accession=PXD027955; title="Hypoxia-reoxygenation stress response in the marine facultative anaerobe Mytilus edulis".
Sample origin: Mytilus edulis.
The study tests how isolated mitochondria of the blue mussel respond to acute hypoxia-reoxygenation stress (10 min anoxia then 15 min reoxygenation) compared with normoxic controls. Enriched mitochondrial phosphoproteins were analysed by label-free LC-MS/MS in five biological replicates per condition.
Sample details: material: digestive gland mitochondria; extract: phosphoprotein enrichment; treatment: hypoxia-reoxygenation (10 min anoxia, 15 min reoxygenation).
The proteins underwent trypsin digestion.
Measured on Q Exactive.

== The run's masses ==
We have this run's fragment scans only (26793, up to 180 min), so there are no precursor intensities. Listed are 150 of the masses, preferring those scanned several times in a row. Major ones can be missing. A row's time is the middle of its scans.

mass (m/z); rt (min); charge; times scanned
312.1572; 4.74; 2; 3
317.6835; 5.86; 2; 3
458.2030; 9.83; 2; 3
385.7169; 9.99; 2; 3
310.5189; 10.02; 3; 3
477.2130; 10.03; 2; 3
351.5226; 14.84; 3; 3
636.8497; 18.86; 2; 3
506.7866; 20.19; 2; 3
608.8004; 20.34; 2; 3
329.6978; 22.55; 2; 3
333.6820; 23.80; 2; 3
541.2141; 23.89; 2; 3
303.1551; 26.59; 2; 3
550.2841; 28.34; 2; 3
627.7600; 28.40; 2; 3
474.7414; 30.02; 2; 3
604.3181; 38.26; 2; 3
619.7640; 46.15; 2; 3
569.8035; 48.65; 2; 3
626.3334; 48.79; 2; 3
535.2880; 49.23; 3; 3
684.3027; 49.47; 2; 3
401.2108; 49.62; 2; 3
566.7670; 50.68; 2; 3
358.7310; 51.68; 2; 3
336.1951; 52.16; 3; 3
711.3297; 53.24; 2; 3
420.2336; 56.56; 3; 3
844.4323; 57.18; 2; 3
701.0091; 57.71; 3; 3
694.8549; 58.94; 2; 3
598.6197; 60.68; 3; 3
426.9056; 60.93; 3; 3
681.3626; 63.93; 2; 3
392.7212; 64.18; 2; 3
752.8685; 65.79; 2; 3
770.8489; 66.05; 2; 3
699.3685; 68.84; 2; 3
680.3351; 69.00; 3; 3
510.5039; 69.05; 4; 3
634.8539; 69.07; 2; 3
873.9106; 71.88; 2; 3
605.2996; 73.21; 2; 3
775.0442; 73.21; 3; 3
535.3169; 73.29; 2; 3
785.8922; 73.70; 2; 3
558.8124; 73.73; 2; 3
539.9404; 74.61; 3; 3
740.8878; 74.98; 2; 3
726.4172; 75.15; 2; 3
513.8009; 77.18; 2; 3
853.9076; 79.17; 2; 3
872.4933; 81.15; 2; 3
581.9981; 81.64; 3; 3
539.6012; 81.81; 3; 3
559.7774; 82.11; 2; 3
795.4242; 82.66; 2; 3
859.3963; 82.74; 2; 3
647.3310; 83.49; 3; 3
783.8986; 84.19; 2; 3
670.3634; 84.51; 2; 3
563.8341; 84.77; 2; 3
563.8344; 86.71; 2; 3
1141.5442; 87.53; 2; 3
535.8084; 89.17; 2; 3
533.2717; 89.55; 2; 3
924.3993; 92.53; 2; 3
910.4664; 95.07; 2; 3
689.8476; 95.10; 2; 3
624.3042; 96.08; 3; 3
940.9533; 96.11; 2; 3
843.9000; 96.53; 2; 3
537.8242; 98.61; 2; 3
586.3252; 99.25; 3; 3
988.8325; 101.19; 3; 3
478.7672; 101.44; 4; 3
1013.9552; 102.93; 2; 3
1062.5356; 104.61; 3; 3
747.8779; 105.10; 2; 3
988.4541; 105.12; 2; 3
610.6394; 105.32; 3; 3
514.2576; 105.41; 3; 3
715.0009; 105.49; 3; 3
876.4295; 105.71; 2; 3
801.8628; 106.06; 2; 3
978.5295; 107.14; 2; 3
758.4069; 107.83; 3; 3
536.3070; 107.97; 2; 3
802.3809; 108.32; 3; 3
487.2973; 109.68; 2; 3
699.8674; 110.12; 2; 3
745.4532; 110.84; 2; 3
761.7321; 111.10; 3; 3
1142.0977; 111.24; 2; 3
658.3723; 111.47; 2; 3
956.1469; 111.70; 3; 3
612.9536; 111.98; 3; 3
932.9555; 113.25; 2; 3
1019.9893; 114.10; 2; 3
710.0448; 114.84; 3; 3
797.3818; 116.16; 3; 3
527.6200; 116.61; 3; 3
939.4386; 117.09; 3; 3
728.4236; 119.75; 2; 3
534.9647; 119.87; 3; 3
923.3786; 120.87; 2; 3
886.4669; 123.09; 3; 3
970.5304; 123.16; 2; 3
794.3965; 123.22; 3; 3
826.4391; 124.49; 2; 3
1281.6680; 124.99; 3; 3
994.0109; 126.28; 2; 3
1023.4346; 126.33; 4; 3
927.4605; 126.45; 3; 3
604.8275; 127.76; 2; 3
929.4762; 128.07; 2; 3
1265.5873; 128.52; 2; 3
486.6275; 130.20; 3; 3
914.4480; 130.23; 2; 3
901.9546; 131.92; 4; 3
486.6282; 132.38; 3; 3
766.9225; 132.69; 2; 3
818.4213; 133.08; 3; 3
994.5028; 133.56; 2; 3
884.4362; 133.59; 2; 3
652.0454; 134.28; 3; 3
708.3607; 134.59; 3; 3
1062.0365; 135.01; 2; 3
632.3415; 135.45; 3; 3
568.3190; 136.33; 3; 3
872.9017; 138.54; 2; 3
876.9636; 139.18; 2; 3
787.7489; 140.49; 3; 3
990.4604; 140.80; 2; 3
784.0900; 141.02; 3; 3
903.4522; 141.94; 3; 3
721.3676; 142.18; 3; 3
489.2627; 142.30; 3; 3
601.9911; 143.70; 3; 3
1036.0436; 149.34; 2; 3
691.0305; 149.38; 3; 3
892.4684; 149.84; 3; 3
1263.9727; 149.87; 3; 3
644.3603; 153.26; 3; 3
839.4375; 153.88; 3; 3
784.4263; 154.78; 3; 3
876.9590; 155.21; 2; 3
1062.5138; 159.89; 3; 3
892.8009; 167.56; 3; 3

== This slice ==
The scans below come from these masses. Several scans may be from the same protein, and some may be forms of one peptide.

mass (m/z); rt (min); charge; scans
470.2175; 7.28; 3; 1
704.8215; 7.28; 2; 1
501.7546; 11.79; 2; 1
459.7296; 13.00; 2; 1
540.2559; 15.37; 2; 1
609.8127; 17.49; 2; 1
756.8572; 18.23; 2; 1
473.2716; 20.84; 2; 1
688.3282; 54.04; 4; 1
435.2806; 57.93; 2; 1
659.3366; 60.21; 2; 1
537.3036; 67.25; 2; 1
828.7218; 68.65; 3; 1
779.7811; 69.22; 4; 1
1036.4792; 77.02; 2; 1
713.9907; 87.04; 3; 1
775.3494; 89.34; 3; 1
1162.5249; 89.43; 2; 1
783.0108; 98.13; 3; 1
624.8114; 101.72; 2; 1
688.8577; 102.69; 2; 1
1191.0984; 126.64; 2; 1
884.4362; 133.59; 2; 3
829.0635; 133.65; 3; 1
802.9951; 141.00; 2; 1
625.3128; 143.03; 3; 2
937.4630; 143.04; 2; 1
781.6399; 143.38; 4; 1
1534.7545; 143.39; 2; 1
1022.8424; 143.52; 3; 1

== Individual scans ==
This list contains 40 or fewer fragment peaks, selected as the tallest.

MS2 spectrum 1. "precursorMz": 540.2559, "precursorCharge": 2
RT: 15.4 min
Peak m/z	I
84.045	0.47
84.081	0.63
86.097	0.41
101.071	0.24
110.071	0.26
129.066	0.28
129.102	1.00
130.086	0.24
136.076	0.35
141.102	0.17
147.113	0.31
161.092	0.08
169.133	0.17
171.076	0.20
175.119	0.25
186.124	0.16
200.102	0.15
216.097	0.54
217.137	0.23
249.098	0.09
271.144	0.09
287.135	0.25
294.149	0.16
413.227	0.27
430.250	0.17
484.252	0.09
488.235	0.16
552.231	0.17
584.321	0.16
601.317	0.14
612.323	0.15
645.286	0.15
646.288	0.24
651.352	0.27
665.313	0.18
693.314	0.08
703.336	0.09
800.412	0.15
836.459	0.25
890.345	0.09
Rank 1: TNAQIEEM[Oxidation]K, 99%
Fragment annotation: imm(E-H2O) 84.045; imm(K-NH3) 84.081; imm(L/I) 86.097; imm(Q) 101.071; y1-H2O 129.102; y1-NH3 130.086; y1 147.113; b2 216.097; b3 287.135; y2 294.149; y4-CH4SO 488.235; y4 552.231; y5-CH4SO 601.317; y5 665.313; y7-CH4SO 800.412

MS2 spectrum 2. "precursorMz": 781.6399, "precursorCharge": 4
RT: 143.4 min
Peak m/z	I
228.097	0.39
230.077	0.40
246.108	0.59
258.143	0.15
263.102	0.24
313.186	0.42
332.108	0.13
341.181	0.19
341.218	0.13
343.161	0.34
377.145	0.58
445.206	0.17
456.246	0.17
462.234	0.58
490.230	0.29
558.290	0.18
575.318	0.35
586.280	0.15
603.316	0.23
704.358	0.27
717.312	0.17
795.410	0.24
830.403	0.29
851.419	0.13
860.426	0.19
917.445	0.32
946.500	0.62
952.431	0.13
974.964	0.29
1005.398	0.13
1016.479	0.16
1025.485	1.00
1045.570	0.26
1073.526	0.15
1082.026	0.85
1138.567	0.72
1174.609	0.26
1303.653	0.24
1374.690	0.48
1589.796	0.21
Rank 1: SGTIFDNILITDDESKAEEVGK[Carbamidomethyl]ELWEK, 75%
Fragment annotation: b3-H2O 228.097; internal DN 230.077; b3 246.108; y2-H2O 258.143; internal FD 263.102; internal TDD 332.108; b4-H2O 341.181; internal NIL 341.218; internal DNI 343.161; internal FDN 377.145; y3-NH3 445.206; internal DNIL 456.246; y3 462.234; internal IFDN 490.230; y4-NH3 558.290; y4 575.318; y5 704.358; y13^2+ 795.410; b8-H2O 830.403; y14-NH3^2+ 851.419; y15^2+ 917.445; y7 946.500; y16^2+ 974.964; y17-H2O^2+ 1016.479; y17^2+ 1025.485; y8 1045.570; y18^2+ 1082.026; y19^2+ 1138.567; y9 1174.609; y10 1303.653; y11 1374.690

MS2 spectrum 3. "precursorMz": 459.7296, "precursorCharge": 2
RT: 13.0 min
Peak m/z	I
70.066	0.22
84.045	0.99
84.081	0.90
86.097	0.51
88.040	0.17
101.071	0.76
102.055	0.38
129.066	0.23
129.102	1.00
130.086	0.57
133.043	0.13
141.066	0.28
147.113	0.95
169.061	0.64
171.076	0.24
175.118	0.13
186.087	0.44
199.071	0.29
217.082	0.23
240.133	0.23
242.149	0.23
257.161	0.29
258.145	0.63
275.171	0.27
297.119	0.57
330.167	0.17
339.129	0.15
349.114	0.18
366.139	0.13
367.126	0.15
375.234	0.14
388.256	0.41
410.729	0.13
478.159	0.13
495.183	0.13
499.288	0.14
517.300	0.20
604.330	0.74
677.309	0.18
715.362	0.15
Rank 1: EGQSELQK, 99%
Fragment annotation: imm(E-H2O) 84.045; imm(K-NH3) 84.081; imm(L/I) 86.097; imm(Q) 101.071; a1 102.055; y1-H2O 129.102; y1-NH3 130.086; y1 147.113; b2-H2O 169.061; internal GQ 186.087; internal SE-H2O 199.071; internal SE 217.082; internal LQ 242.149; y2-H2O 257.161; y2-NH3 258.145; y2 275.171; b3-H2O 297.119; internal SEL 330.167; y3 388.256; y4-H2O 499.288; y4 517.300; y5 604.330; y6-NH3 715.362

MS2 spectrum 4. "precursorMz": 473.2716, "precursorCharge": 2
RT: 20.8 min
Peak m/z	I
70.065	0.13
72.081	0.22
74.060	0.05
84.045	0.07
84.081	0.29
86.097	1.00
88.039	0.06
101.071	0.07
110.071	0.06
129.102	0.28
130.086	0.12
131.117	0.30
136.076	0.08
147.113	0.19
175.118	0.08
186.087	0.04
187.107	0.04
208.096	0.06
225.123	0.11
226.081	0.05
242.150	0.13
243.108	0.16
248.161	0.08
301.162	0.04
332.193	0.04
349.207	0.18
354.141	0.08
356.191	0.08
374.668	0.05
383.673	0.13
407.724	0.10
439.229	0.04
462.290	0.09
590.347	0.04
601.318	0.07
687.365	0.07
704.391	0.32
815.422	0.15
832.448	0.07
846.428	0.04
Rank 1: LQNQLTTK, 99%
Fragment annotation: imm(T) 74.060; imm(Q-NH3) 84.045; imm(K-NH3) 84.081; imm(L/I) 86.097; imm(Q) 101.071; y1-H2O 129.102; y1-NH3 130.086; y1 147.113; b2-NH3 225.123; b2 242.150; internal QN 243.108; y2 248.161; y3 349.207; b3 356.191; y7-H2O^2+ 407.724; y4 462.290; y5 590.347; y6-NH3 687.365; y6 704.391; y7-NH3 815.422; y7 832.448

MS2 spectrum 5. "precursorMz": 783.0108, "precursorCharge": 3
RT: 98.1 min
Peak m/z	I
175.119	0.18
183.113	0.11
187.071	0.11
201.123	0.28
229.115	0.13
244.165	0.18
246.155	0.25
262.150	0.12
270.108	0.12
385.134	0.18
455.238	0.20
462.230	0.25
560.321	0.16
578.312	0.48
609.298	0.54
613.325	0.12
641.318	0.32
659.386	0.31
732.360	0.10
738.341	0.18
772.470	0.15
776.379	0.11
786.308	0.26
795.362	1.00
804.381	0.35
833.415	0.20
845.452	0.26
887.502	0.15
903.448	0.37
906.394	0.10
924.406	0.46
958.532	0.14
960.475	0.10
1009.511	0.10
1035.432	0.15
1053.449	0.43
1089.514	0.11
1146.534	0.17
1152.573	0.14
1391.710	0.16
Rank 1: no peptide assigned
Part of the spectrum fits: AFVHWYVGEGM[Oxidation]EEGEFSEAR (3+, m/z 782.68): y1 175.119; y2 246.155; b4 455.238; y4 462.230; y5 609.298; b5 641.318; y6 738.341; y7 795.362; b6 804.381; b7 903.448; y8 924.406; b8 960.475; y9 1053.449; b9 1089.514; b10 1146.534

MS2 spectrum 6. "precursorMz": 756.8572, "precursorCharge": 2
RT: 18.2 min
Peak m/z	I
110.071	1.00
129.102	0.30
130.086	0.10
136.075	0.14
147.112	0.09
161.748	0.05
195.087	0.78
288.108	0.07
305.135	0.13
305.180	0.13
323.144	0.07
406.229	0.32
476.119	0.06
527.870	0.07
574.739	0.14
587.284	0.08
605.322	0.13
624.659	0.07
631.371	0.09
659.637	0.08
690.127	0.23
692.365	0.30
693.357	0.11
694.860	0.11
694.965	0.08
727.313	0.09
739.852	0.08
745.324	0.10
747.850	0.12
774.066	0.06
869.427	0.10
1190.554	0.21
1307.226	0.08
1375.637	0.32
Rank 1: HGQGTYTYAQTGTK, 99%
Fragment annotation: imm(H) 110.071; y1-H2O 129.102; y1-NH3 130.086; imm(Y) 136.075; y1 147.112; b2 195.087; b3-H2O 305.135; y3 305.180; b3 323.144; y4 406.229; y6 605.322; b7-H2O 727.313; b7 745.324; precursor-H2O^2+ 747.850; y8 869.427; y11 1190.554; y13 1375.637

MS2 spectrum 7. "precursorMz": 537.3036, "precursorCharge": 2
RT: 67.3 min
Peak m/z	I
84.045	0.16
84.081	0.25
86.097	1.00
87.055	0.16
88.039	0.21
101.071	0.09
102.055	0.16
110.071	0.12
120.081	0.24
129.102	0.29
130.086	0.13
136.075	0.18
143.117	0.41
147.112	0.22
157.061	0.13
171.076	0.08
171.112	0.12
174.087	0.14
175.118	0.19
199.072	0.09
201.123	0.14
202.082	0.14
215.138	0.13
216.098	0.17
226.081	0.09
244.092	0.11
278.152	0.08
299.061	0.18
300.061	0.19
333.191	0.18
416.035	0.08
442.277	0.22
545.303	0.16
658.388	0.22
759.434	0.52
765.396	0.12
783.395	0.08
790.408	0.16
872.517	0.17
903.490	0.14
Rank 1: NSLTLQLER, 95%
Fragment annotation: imm(E-H2O) 84.045; imm(L/I) 86.097; a1 87.055; imm(Q) 101.071; imm(E) 102.055; a2 174.087; y1 175.118; b2 202.082; y4 545.303; y5 658.388; y6 759.434; y7 872.517

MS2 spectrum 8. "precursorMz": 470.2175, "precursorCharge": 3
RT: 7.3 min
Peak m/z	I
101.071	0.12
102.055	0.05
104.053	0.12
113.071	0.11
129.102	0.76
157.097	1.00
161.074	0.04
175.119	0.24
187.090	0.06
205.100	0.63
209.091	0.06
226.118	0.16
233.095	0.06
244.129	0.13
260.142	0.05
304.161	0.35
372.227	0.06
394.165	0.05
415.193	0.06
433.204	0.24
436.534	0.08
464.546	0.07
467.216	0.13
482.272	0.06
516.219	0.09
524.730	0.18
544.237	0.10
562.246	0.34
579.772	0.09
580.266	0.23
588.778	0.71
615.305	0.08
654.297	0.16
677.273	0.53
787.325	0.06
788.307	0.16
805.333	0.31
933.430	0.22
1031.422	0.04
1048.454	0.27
Rank 1: TMKDKQDEEER, 99%
Fragment annotation: imm(Q) 101.071; imm(E) 102.055; imm(M) 104.053; y1 175.119; a2 205.100; b2 233.095; internal KD 244.129; internal MK 260.142; y2 304.161; internal KDK 372.227; y6-H2O^2+ 394.165; y3-H2O 415.193; y3 433.204; y10^3+ 436.534; precursor-NH3^3+ 464.546; y7^2+ 467.216; y8-NH3^2+ 516.219; y8^2+ 524.730; y4-H2O 544.237; y4 562.246; y9-H2O^2+ 579.772; y9-NH3^2+ 580.266; y9^2+ 588.778; y10^2+ 654.297; y5 677.273; y6-H2O 787.325; y6-NH3 788.307; y6 805.333; y7 933.430; y8-NH3 1031.422; y8 1048.454

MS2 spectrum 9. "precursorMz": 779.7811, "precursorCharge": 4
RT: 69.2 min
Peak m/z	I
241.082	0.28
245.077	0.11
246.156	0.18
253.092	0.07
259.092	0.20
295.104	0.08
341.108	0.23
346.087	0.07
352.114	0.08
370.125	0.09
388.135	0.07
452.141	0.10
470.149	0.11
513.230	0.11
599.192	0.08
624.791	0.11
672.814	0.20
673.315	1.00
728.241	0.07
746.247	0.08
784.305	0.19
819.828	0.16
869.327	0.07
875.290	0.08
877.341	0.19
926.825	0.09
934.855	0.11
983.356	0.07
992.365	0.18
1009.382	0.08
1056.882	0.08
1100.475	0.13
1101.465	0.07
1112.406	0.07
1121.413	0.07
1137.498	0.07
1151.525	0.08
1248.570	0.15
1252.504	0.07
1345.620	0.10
Rank 1: EGGDEEEEEEDDDAGEEDKDEHDHDEL, 90%
Fragment annotation: b4-H2O 341.108; internal DDD 346.087; internal EEE-H2O 370.125; internal EEE 388.135; b5-H2O 470.149; y4 513.230; b6-H2O 599.192; b7-H2O 728.241; b7 746.247; y13^2+ 784.305; y14^2+ 819.828; b8 875.290; y15^2+ 877.341; y16^2+ 934.855; y17-H2O^2+ 983.356; y17^2+ 992.365; y8 1009.382; y18^2+ 1056.882; y19-H2O^2+ 1112.406; y19^2+ 1121.413; y10 1252.504

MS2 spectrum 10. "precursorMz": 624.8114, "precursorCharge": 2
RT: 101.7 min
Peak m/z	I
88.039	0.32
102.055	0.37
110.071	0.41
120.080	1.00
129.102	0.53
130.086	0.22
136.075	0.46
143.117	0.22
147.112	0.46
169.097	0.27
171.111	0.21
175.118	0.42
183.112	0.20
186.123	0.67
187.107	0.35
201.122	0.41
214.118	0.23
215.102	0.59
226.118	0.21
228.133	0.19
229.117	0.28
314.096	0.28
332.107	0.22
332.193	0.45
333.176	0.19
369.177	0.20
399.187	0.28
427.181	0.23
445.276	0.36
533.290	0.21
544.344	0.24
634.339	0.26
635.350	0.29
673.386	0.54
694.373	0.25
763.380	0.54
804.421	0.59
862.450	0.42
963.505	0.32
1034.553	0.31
Rank 1: ESDLMEVLNAK, 99%
Fragment annotation: imm(D) 88.039; a1 102.055; y1-H2O 129.102; y1-NH3 130.086; y1 147.112; y2-NH3 201.122; b3-H2O 314.096; b3 332.107; y3 332.193; b4-H2O 427.181; y4 445.276; y5 544.344; y6 673.386; y7 804.421

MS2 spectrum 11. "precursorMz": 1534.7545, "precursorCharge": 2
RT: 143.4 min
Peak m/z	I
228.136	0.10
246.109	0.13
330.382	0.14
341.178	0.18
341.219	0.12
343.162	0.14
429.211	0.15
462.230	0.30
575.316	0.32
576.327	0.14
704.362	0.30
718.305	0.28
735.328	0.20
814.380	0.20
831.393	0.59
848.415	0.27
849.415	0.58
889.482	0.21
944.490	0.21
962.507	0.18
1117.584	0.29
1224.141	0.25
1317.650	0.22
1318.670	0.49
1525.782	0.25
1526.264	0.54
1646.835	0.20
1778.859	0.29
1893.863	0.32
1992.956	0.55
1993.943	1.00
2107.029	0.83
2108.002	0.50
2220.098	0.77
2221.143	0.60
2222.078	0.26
Rank 1: SGTIFDNILITDDESKAEEVGKELWEK isolated at M+2, 90%
Fragment annotation: b3 246.109; b4-H2O 341.178; internal NIL 341.219; internal DNI 343.162; internal ELW 429.211; y3 462.230; y4 575.316; y5 704.362; b7-NH3 718.305; b7 735.328; b8-NH3 831.393; b8 848.415; b8 13C 849.415; y7 889.482; b9-NH3 944.490; y9 1117.584; y11 1317.650; y17 1992.956; y17 13C 1993.943

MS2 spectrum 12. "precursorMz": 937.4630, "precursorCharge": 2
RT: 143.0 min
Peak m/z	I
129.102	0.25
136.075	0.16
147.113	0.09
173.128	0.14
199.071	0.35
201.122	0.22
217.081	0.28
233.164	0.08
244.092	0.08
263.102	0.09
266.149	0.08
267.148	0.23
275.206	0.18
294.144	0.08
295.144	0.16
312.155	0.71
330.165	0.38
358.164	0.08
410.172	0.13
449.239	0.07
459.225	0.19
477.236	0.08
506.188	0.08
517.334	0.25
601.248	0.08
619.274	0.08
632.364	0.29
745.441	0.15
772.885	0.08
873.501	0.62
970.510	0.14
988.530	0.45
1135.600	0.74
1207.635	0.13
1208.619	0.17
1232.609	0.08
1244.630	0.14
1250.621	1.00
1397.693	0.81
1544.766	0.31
Rank 1: ESLFFDFDGAIDELKK, 99%
Fragment annotation: y1-H2O 129.102; y1 147.113; internal SL-CO 173.128; b2-H2O 199.071; internal SL 201.122; b2 217.081; internal DGA 244.092; internal FD 263.102; internal FF-CO 267.148; y2 275.206; internal FF 295.144; b3-H2O 312.155; b3 330.165; internal FFD 410.172; a4 449.239; b4-H2O 459.225; b4 477.236; y4 517.334; y5 632.364; y6 745.441; y13^2+ 772.885; y8 873.501; y9-H2O 970.510; y9 988.530; y10 1135.600; y11-H2O 1232.609; y11 1250.621; y12 1397.693; y13 1544.766

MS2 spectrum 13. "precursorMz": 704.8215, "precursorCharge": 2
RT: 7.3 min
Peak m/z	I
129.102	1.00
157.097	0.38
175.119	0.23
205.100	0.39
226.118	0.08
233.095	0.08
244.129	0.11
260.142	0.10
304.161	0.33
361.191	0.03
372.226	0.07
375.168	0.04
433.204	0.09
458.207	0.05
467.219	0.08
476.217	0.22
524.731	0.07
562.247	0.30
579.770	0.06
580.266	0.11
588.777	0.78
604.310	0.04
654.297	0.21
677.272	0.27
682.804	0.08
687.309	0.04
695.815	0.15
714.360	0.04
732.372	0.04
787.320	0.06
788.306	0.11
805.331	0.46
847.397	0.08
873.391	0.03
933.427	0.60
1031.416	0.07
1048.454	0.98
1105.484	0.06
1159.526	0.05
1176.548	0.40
The same neutral mass as scan 8, at another charge and at about the same time. Shared peaks include that scan's y5, y6, y7, y7^2+, y8, y8^2+, y9^2+ and y10^2+.
Rank 1: TMKDKQDEEER, 99%
Fragment annotation: y1 175.119; a2 205.100; b2 233.095; internal KD 244.129; internal MK 260.142; y2 304.161; b3 361.191; internal KDK 372.226; internal MKD 375.168; y3 433.204; b4-H2O 458.207; y7^2+ 467.219; b4 476.217; y8^2+ 524.731; y4 562.247; y9-H2O^2+ 579.770; y9-NH3^2+ 580.266; y9^2+ 588.777; b5 604.310; y10^2+ 654.297; y5 677.272; precursor-H2O^2+ 695.815; b6-H2O 714.360; b6 732.372; y6-H2O 787.320; y6-NH3 788.306; y6 805.331; b7 847.397; y7 933.427; y8 1048.454; b9 1105.484; y9-NH3 1159.526; y9 1176.548

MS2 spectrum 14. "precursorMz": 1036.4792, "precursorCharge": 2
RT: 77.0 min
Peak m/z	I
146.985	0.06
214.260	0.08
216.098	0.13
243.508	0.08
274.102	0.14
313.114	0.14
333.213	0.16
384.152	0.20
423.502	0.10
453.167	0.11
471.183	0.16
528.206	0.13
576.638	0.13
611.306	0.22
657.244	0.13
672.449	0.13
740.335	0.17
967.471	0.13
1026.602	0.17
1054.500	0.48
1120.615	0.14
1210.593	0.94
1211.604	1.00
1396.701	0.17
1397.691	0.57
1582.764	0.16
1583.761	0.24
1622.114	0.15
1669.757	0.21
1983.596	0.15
Rank 1: EGSGASGESVGVSNLEYDSVK isolated at M+1, 90%
Fragment annotation: internal SGA 216.098; b3 274.102; b4-H2O 313.114; y3 333.213; b5-H2O 384.152; b6-H2O 471.183; b7-H2O 528.206; y5 611.306; b8-H2O 657.244; y6 740.335; y8 967.471; y9 1054.500; y11 1210.593; y11 13C 1211.604; y13 1396.701; y15 1582.764; y15 13C 1583.761

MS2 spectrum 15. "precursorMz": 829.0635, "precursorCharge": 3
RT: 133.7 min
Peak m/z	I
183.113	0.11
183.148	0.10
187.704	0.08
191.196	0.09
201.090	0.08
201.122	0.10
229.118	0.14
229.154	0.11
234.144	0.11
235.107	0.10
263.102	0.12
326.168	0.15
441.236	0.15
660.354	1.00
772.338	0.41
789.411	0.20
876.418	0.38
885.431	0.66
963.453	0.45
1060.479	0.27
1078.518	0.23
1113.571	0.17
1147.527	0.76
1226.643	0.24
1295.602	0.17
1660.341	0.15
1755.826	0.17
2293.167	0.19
Rank 1: KVDNDEALFDFLNSSEPLDTSK isolated at M+1, 85%
Fragment annotation: internal LD-CO 201.122; internal LD 229.118; y2 234.144; internal FD-CO 235.107; internal FD 263.102; b3-NH3 326.168; y6 660.354; b7 772.338; y7 789.411; y8 876.418; b8 885.431; y9 963.453; y10-NH3 1060.479; b10 1147.527

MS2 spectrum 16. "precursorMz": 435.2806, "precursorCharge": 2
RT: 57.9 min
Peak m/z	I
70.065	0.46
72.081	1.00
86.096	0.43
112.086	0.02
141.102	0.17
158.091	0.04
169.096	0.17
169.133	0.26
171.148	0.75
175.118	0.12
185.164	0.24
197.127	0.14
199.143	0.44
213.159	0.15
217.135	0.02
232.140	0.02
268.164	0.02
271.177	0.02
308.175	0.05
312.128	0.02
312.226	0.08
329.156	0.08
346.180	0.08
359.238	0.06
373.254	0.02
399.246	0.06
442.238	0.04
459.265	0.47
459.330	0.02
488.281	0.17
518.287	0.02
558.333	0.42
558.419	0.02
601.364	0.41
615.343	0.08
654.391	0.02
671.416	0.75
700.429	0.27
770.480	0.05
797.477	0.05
Rank 1: VVIGKPTR, 60%
Fragment annotation: imm(P) 70.065; imm(V) 72.081; imm(L/I) 86.096; imm(R-NH3) 112.086; y1-NH3 158.091; a2 171.148; y1 175.118; internal VI-CO 185.164; b2 199.143; internal VI 213.159; b3 312.226; y5 558.333; y6-NH3 654.391; y6 671.416; y7 770.480
Likely interfering peptide: APVIEALR (2+, m/z 434.76): b2 169.096; b3 268.164; y3 359.238; y4 488.281; y5 601.364; y6 700.429

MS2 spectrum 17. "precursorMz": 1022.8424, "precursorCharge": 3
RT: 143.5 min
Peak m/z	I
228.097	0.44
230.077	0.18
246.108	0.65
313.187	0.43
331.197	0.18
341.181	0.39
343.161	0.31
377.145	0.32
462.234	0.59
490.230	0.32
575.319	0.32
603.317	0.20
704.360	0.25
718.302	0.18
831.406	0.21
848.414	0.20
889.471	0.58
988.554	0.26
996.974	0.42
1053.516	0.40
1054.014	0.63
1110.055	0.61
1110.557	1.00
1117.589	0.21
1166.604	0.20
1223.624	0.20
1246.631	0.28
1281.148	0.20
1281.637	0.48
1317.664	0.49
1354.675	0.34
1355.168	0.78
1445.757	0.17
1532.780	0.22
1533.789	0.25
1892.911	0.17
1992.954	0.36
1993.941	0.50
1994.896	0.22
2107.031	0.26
Rank 1: SGTIFDNILITDDESKAEEVGKELWEK, 99%
Fragment annotation: b3-H2O 228.097; internal DN 230.077; b3 246.108; b4-H2O 341.181; internal DNI 343.161; internal FDN 377.145; y3 462.234; internal IFDN 490.230; y4 575.319; y5 704.360; b7-NH3 718.302; b8 848.414; y7 889.471; y8 988.554; y17^2+ 996.974; y18^2+ 1053.516; y18^2+ 13C 1054.014; y19^2+ 1110.055; y19^2+ 13C 1110.557; y9 1117.589; y20^2+ 1166.604; y21^2+ 1223.624; y10 1246.631; y22^2+ 1281.148; y11 1317.664; y23^2+ 1354.675; y23^2+ 13C 1355.168; y12 1445.757; y13 1532.780; y13 13C 1533.789; y17 1992.954; y17 13C 1993.941

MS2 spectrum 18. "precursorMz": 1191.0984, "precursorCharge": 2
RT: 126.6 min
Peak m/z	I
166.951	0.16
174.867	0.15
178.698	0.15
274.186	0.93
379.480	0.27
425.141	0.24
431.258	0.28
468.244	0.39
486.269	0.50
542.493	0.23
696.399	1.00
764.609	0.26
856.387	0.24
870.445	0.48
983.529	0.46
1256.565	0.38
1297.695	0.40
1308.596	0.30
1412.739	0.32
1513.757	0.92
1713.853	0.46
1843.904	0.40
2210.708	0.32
Rank 1: EAPGLAETVTDSNILC[Propionamide]PLPDVR, 40%
Fragment annotation: y2 274.186; b5 468.244; y4 486.269; y6 696.399; y7 870.445; y8 983.529; y11 1297.695; y13 1513.757

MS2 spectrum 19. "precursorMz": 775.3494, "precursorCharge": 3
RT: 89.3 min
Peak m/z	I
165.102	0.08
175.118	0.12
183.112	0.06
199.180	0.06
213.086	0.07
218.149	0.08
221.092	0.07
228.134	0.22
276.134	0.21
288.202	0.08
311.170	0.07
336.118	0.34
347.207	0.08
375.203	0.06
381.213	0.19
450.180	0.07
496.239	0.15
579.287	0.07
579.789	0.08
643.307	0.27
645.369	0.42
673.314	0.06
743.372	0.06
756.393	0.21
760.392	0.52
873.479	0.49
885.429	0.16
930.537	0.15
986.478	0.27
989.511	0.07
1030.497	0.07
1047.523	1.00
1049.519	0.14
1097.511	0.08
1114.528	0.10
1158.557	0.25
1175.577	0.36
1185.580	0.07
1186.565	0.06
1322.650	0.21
Rank 1: YGDMADKQETAQTEIFDYAK, 99%
Fragment annotation: y2 218.149; b2 221.092; b3 336.118; y3 381.213; y4 496.239; y5 643.307; y6 756.393; y7 885.429; y8 986.478; y9-NH3 1097.511; y9 1114.528; y10 1185.580

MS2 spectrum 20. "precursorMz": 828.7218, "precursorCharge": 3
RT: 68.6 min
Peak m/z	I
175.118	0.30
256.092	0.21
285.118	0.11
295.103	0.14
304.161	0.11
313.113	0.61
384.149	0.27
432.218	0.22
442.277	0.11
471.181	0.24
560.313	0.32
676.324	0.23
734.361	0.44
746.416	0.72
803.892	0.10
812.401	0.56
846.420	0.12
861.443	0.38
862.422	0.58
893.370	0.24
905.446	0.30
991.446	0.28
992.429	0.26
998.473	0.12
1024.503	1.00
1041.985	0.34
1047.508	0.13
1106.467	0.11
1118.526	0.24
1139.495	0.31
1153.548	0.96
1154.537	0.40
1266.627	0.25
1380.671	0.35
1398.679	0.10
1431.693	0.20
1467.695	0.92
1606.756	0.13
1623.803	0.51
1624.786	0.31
Rank 1: EGSGASGESVGVSNLEYDSVKQER, 99%
Fragment annotation: y1 175.118; b3-H2O 256.092; y2 304.161; b4-H2O 313.113; b5-H2O 384.149; y3 432.218; b6-H2O 471.181; y4 560.313; y12^2+ 734.361; y6 746.416; y14-NH3^2+ 803.892; y14^2+ 812.401; y7 861.443; y16^2+ 905.446; y18^2+ 998.473; y8 1024.503; y19^2+ 1041.985; y9 1153.548; y10 1266.627; y11 1380.671; y12 1467.695; y14-NH3 1606.756; y14 1623.803

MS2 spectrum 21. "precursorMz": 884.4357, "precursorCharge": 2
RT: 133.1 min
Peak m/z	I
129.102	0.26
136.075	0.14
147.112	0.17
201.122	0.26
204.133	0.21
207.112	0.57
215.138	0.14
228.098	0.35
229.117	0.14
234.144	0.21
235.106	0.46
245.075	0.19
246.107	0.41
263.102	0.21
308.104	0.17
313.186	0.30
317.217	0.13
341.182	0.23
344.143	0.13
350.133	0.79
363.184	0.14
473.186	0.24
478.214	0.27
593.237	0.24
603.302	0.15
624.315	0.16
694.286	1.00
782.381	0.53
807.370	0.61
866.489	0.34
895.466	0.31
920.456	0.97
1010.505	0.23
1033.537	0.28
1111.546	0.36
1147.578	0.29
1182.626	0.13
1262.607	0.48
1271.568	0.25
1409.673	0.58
Rank 1: SGTIFDNILITDDESK, 99%
Fragment annotation: y1-H2O 129.102; y1 147.112; internal TI 215.138; b3-H2O 228.098; y2 234.144; internal FD-CO 235.106; internal DE 245.075; b3 246.107; internal FD 263.102; b4-H2O 341.182; y3 363.184; y4 478.214; y5 593.237; y6 694.286; y7 807.370; y8 920.456; y9 1033.537; y10 1147.578; y11 1262.607; y12 1409.673

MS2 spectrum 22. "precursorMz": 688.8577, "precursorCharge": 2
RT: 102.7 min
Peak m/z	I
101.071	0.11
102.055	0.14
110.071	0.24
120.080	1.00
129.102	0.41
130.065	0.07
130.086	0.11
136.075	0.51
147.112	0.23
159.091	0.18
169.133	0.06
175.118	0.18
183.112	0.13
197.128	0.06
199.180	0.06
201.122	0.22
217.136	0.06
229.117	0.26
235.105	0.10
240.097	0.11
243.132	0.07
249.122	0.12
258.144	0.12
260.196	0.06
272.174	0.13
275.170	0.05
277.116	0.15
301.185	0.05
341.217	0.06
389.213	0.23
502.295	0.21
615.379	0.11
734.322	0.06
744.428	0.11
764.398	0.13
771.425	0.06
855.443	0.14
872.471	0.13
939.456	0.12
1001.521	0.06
Rank 1: LDFEQEILNQK, 99%
Fragment annotation: imm(Q) 101.071; imm(E) 102.055; imm(F) 120.080; y1-H2O 129.102; y1-NH3 130.086; y1 147.112; a2 201.122; b2 229.117; internal EI 243.132; internal FE-CO 249.122; y2-NH3 258.144; y2 275.170; internal FE 277.116; internal ILN 341.217; y3 389.213; y4 502.295; y5 615.379; y6 744.428; y8 1001.521

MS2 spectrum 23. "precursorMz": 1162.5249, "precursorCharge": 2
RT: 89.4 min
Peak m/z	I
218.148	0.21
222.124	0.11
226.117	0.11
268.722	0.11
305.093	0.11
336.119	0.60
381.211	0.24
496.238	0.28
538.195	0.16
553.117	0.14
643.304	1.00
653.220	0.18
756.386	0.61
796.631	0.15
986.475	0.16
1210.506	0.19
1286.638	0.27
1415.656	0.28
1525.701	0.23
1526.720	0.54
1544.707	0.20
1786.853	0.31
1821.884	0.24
Same neutral mass as scan 19, at another charge and at about the same time. Shared peaks include that scan's b3, y2, y3, y4, y5, y6 and y8.
Rank 1: YGDMADKQETAQTEIFDYAK, 99%
Fragment annotation: y2 218.148; b3 336.119; y3 381.211; y4 496.238; b5 538.195; y5 643.304; b6 653.220; y6 756.386; y8 986.475; b11 1210.506; y11 1286.638; y12 1415.656; y13-H2O 1525.701; y15 1786.853

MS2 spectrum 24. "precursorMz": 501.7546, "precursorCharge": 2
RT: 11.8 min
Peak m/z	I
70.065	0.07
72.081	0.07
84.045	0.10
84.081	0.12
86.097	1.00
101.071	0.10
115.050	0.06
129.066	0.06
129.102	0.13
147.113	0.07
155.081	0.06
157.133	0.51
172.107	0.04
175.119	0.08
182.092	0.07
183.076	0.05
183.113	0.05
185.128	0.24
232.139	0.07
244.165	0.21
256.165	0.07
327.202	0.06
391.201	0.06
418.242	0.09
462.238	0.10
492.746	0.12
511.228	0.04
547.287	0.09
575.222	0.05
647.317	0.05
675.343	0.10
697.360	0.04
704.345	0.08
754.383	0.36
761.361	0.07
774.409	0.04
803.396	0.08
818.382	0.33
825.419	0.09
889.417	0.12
Rank 1: QAQQESVGR, 90%
Fragment annotation: imm(V) 72.081; imm(E-H2O) 84.045; a1 101.071; a2 172.107; y1 175.119; b2-H2O 182.092; b2-NH3 183.076; y2 232.139; y4 418.242; precursor-H2O^2+ 492.746; y5 547.287; y6 675.343; y7 803.396

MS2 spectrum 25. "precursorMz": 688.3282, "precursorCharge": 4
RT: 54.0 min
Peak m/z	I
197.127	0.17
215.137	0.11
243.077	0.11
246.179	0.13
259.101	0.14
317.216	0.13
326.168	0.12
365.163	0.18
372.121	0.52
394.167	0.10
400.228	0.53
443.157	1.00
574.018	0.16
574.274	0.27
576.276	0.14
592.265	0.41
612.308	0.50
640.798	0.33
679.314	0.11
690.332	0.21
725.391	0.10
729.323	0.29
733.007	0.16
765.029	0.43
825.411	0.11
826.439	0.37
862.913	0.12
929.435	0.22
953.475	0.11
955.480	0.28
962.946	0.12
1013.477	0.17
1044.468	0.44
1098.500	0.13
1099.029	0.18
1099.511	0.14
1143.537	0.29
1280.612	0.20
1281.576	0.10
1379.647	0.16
Rank 1: ITENPPSSNSGSSIVHVDSIHGSGSER, 90%
Fragment annotation: b2-H2O 197.127; b2 215.137; internal NSG 259.101; b3-H2O 326.168; y7^2+ 365.163; y6 592.265; y12^2+ 640.798; y13^2+ 690.332; y7 729.323; y23^3+ 765.029; y16-NH3^2+ 825.411; y9 929.435; y19^2+ 962.946; y10 1044.468; y22^2+ 1098.500; b22-H2O^2+ 1099.511; y11 1143.537; y12 1280.612; y13 1379.647

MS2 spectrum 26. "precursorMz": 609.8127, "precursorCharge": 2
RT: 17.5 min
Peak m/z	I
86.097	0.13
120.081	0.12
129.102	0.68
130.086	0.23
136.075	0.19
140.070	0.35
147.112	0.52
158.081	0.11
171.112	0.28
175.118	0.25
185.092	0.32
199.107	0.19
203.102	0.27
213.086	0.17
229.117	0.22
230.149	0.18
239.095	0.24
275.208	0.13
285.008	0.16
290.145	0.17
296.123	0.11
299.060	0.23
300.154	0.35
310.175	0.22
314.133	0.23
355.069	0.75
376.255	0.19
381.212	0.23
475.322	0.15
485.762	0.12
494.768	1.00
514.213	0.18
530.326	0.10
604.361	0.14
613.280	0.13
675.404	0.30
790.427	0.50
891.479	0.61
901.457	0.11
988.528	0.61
Rank 1: ETPTDAEVTKK, 99%
Fragment annotation: y1-H2O 129.102; y1-NH3 130.086; y1 147.112; internal TP-CO 171.112; internal TP 199.107; a2 203.102; b2-H2O 213.086; internal EV 229.117; internal TK 230.149; y2 275.208; internal PTD-H2O 296.123; a3 300.154; internal PTD 314.133; y3 376.255; y4 475.322; y9-H2O^2+ 485.762; y9^2+ 494.768; internal PTDAE 514.213; y5 604.361; internal PTDAEV 613.280; y6 675.404; y7 790.427; y8 891.479; y9 988.528

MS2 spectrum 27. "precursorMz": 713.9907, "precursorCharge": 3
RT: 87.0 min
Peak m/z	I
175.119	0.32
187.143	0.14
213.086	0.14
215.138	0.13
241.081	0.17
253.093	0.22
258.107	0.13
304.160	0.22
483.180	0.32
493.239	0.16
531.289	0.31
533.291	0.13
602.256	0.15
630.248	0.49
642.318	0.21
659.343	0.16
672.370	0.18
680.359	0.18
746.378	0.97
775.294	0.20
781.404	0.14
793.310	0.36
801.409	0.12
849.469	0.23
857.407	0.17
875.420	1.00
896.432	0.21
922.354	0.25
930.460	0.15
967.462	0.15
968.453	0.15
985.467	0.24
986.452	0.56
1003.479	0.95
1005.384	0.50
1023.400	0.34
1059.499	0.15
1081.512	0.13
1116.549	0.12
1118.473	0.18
Rank 1: no reliable match

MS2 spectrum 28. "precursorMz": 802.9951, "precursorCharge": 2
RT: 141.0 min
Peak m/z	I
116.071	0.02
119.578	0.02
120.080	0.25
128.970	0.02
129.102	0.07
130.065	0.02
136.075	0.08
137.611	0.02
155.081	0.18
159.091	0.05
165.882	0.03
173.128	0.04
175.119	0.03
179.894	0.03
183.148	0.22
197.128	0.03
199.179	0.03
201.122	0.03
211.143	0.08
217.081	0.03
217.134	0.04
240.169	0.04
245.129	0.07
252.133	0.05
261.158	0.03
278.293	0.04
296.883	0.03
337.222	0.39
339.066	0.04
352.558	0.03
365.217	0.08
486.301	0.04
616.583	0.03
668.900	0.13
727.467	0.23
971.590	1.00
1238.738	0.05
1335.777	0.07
Rank 1: LGVPGPIPFPILGSIK, 90%
Fragment annotation: imm(F) 120.080; y1-H2O 129.102; internal PG 155.081; internal SI-CO 173.128; internal PI-CO 183.148; internal VP 197.128; internal SI 201.122; internal PI 211.143; internal PF-CO 217.134; internal PF 245.129; internal PGP 252.133; internal PGPI 365.217; y9^2+ 486.301; y7 727.467; y9 971.590; y12 1238.738; y13 1335.777

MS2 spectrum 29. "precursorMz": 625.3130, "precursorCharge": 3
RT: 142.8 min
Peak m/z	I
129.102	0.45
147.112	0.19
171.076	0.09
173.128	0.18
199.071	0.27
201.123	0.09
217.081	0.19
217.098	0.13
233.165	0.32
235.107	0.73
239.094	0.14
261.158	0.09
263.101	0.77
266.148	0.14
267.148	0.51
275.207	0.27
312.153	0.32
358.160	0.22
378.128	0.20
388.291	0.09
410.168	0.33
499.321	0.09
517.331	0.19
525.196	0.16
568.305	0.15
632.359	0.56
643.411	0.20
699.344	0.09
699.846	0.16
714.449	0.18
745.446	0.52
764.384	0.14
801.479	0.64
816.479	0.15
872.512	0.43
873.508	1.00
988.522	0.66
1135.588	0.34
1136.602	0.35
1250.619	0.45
The same neutral mass as scan 12, in a different charge state and at about the same time. Recurring here: scan 12's y2, y4, y5, y6, y8, y9, y10 and y11.
Rank 1: ESLFFDFDGAIDELKK, 99%
Fragment annotation: y1-H2O 129.102; y1 147.112; internal SL-CO 173.128; b2-H2O 199.071; internal SL 201.123; b2 217.081; internal LF-CO 233.165; internal FD-CO 235.107; internal LF 261.158; internal FD 263.101; y2 275.207; b3-H2O 312.153; internal IDE 358.160; internal DFD 378.128; y3 388.291; internal FFD 410.168; y4-H2O 499.321; y4 517.331; internal FDFD 525.196; y10^2+ 568.305; y5 632.359; y12^2+ 699.344; y6 745.446; y7 816.479; y8 873.508; y9 988.522; y10 1135.588; y10 13C 1136.602; y11 1250.619

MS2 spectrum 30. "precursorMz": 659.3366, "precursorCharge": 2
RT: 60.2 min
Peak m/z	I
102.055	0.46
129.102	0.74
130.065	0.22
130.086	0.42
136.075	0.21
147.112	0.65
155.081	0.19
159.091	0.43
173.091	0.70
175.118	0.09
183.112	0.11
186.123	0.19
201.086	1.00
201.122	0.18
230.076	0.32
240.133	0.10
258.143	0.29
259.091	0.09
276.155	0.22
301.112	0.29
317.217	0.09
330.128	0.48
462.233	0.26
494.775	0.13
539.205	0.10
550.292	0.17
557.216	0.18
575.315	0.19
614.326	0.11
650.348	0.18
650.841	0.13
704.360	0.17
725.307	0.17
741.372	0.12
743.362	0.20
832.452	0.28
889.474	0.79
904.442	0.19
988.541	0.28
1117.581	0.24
Against scan 17, the neutral mass is about 1748.85 Da lighter. Recurring here: that scan's y3, y4, y5, y7, y8 and y9.
Rank 1: AEEVGKELWEK, 99%
Fragment annotation: imm(E) 102.055; y1-H2O 129.102; y1-NH3 130.086; y1 147.112; imm(W) 159.091; a2 173.091; internal GK 186.123; b2 201.086; y2-H2O 258.143; internal EE 259.091; y2 276.155; b3 330.128; y3 462.233; y8^2+ 494.775; y9-H2O^2+ 550.292; y4 575.315; y5 704.360; y6 832.452; y7 889.474; y8 988.541; y9 1117.581

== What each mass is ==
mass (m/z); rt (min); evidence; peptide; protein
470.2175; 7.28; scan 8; TMKDKQDEEER; Calreticulin (A0A8S3R7D4)
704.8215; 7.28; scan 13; TMKDKQDEEER; Calreticulin (A0A8S3R7D4)
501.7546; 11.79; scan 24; QAQQESVGR; Golgin subfamily A member 5 (A0A8S3Q686)
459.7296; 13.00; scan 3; EGQSELQK; VWFA domain-containing protein (A0A8S3T3Z8)
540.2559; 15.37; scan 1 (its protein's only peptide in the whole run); TNAQIEEM[Oxidation]K; Annexin (A0A8S3QEI1) (rests on one peptide)
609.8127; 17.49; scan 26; ETPTDAEVTKK; Golgin subfamily A member 5 (A0A8S3Q686)
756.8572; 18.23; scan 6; HGQGTYTYAQTGTK; Radial spoke head 1 homolog (A0A8S3RFC1)
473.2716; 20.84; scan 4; LQNQLTTK; Golgin subfamily A member 5 (A0A8S3Q686)
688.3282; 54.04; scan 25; ITENPPSSNSGSSIVHVDSIHGSGSER; Golgin subfamily A member 5 (A0A8S3Q686)
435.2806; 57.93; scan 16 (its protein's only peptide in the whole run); VVIGKPTR (uncertain); Reverse transcriptase domain-containing protein (A0A8S3UI87), if the peptide is right (rests on one peptide)
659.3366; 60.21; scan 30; AEEVGKELWEK; Calreticulin (A0A8S3R7D4)
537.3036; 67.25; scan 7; NSLTLQLER; Golgin subfamily A member 5 (A0A8S3Q686)
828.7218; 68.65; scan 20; EGSGASGESVGVSNLEYDSVKQER; Golgin subfamily A member 5 (A0A8S3Q686)
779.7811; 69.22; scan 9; EGGDEEEEEEDDDAGEEDKDEHDHDEL; Calreticulin (A0A8S3R7D4)
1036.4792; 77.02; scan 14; EGSGASGESVGVSNLEYDSVK isolated at M+1; Golgin subfamily A member 5 (A0A8S3Q686)
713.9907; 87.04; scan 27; unassigned; -
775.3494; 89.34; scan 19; YGDMADKQETAQTEIFDYAK; VWFA domain-containing protein (A0A8S3T3Z8)
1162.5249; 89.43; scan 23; YGDMADKQETAQTEIFDYAK; VWFA domain-containing protein (A0A8S3T3Z8)
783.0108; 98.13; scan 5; unassigned; -
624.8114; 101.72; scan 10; ESDLMEVLNAK; Golgin subfamily A member 5 (A0A8S3Q686)
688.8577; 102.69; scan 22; LDFEQEILNQK; Golgin subfamily A member 5 (A0A8S3Q686)
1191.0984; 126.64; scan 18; EAPGLAETVTDSNILC[Propionamide]PLPDVR (only a guess); VWFA domain-containing protein (A0A8S3T3Z8), if the peptide is right
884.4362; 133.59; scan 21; SGTIFDNILITDDESK; Calreticulin (A0A8S3R7D4)
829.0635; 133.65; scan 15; KVDNDEALFDFLNSSEPLDTSK isolated at M+1; Golgin subfamily A member 5 (A0A8S3Q686)
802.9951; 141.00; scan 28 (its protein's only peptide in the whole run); LGVPGPIPFPILGSIK; Cyp3A1 (rests on one peptide)
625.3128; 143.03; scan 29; ESLFFDFDGAIDELKK; VWFA domain-containing protein (A0A8S3T3Z8)
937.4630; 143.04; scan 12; ESLFFDFDGAIDELKK; VWFA domain-containing protein (A0A8S3T3Z8)
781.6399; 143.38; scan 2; SGTIFDNILITDDESKAEEVGK[Carbamidomethyl]ELWEK (uncertain); Calreticulin (A0A8S3R7D4), if the peptide is right
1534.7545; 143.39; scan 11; SGTIFDNILITDDESKAEEVGKELWEK isolated at M+2; Calreticulin (A0A8S3R7D4)
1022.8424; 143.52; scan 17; SGTIFDNILITDDESKAEEVGKELWEK; Calreticulin (A0A8S3R7D4)

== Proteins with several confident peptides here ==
- Scans 3, 12, 19, 23 and 29: 3 peptides of VWFA domain-containing protein (MEDL_41568, A0A8S3T3Z8). These scans cover residues 577-584, 589-608 and 695-710 of its 717 residues. Scan 18 may belong here too.
- Scans 4, 7, 10, 14, 15, 20, 22, 24, 25 and 26: 10 peptides of Golgin subfamily A member 5 (MEDL_7159, A0A8S3Q686). These scans cover residues 123-144, 172-198, 304-314, 387-395, 451-474, 528-538, 569-576, 612-620 and 658-668 of its 732 residues.
- Scans 8, 9, 11, 13, 17, 21 and 30: 5 peptides of Calreticulin (MEDL_18512, A0A8S3R7D4). These scans cover residues 323-349, 356-366 and 386-412 of its 412 residues. Scan 2 may belong here too.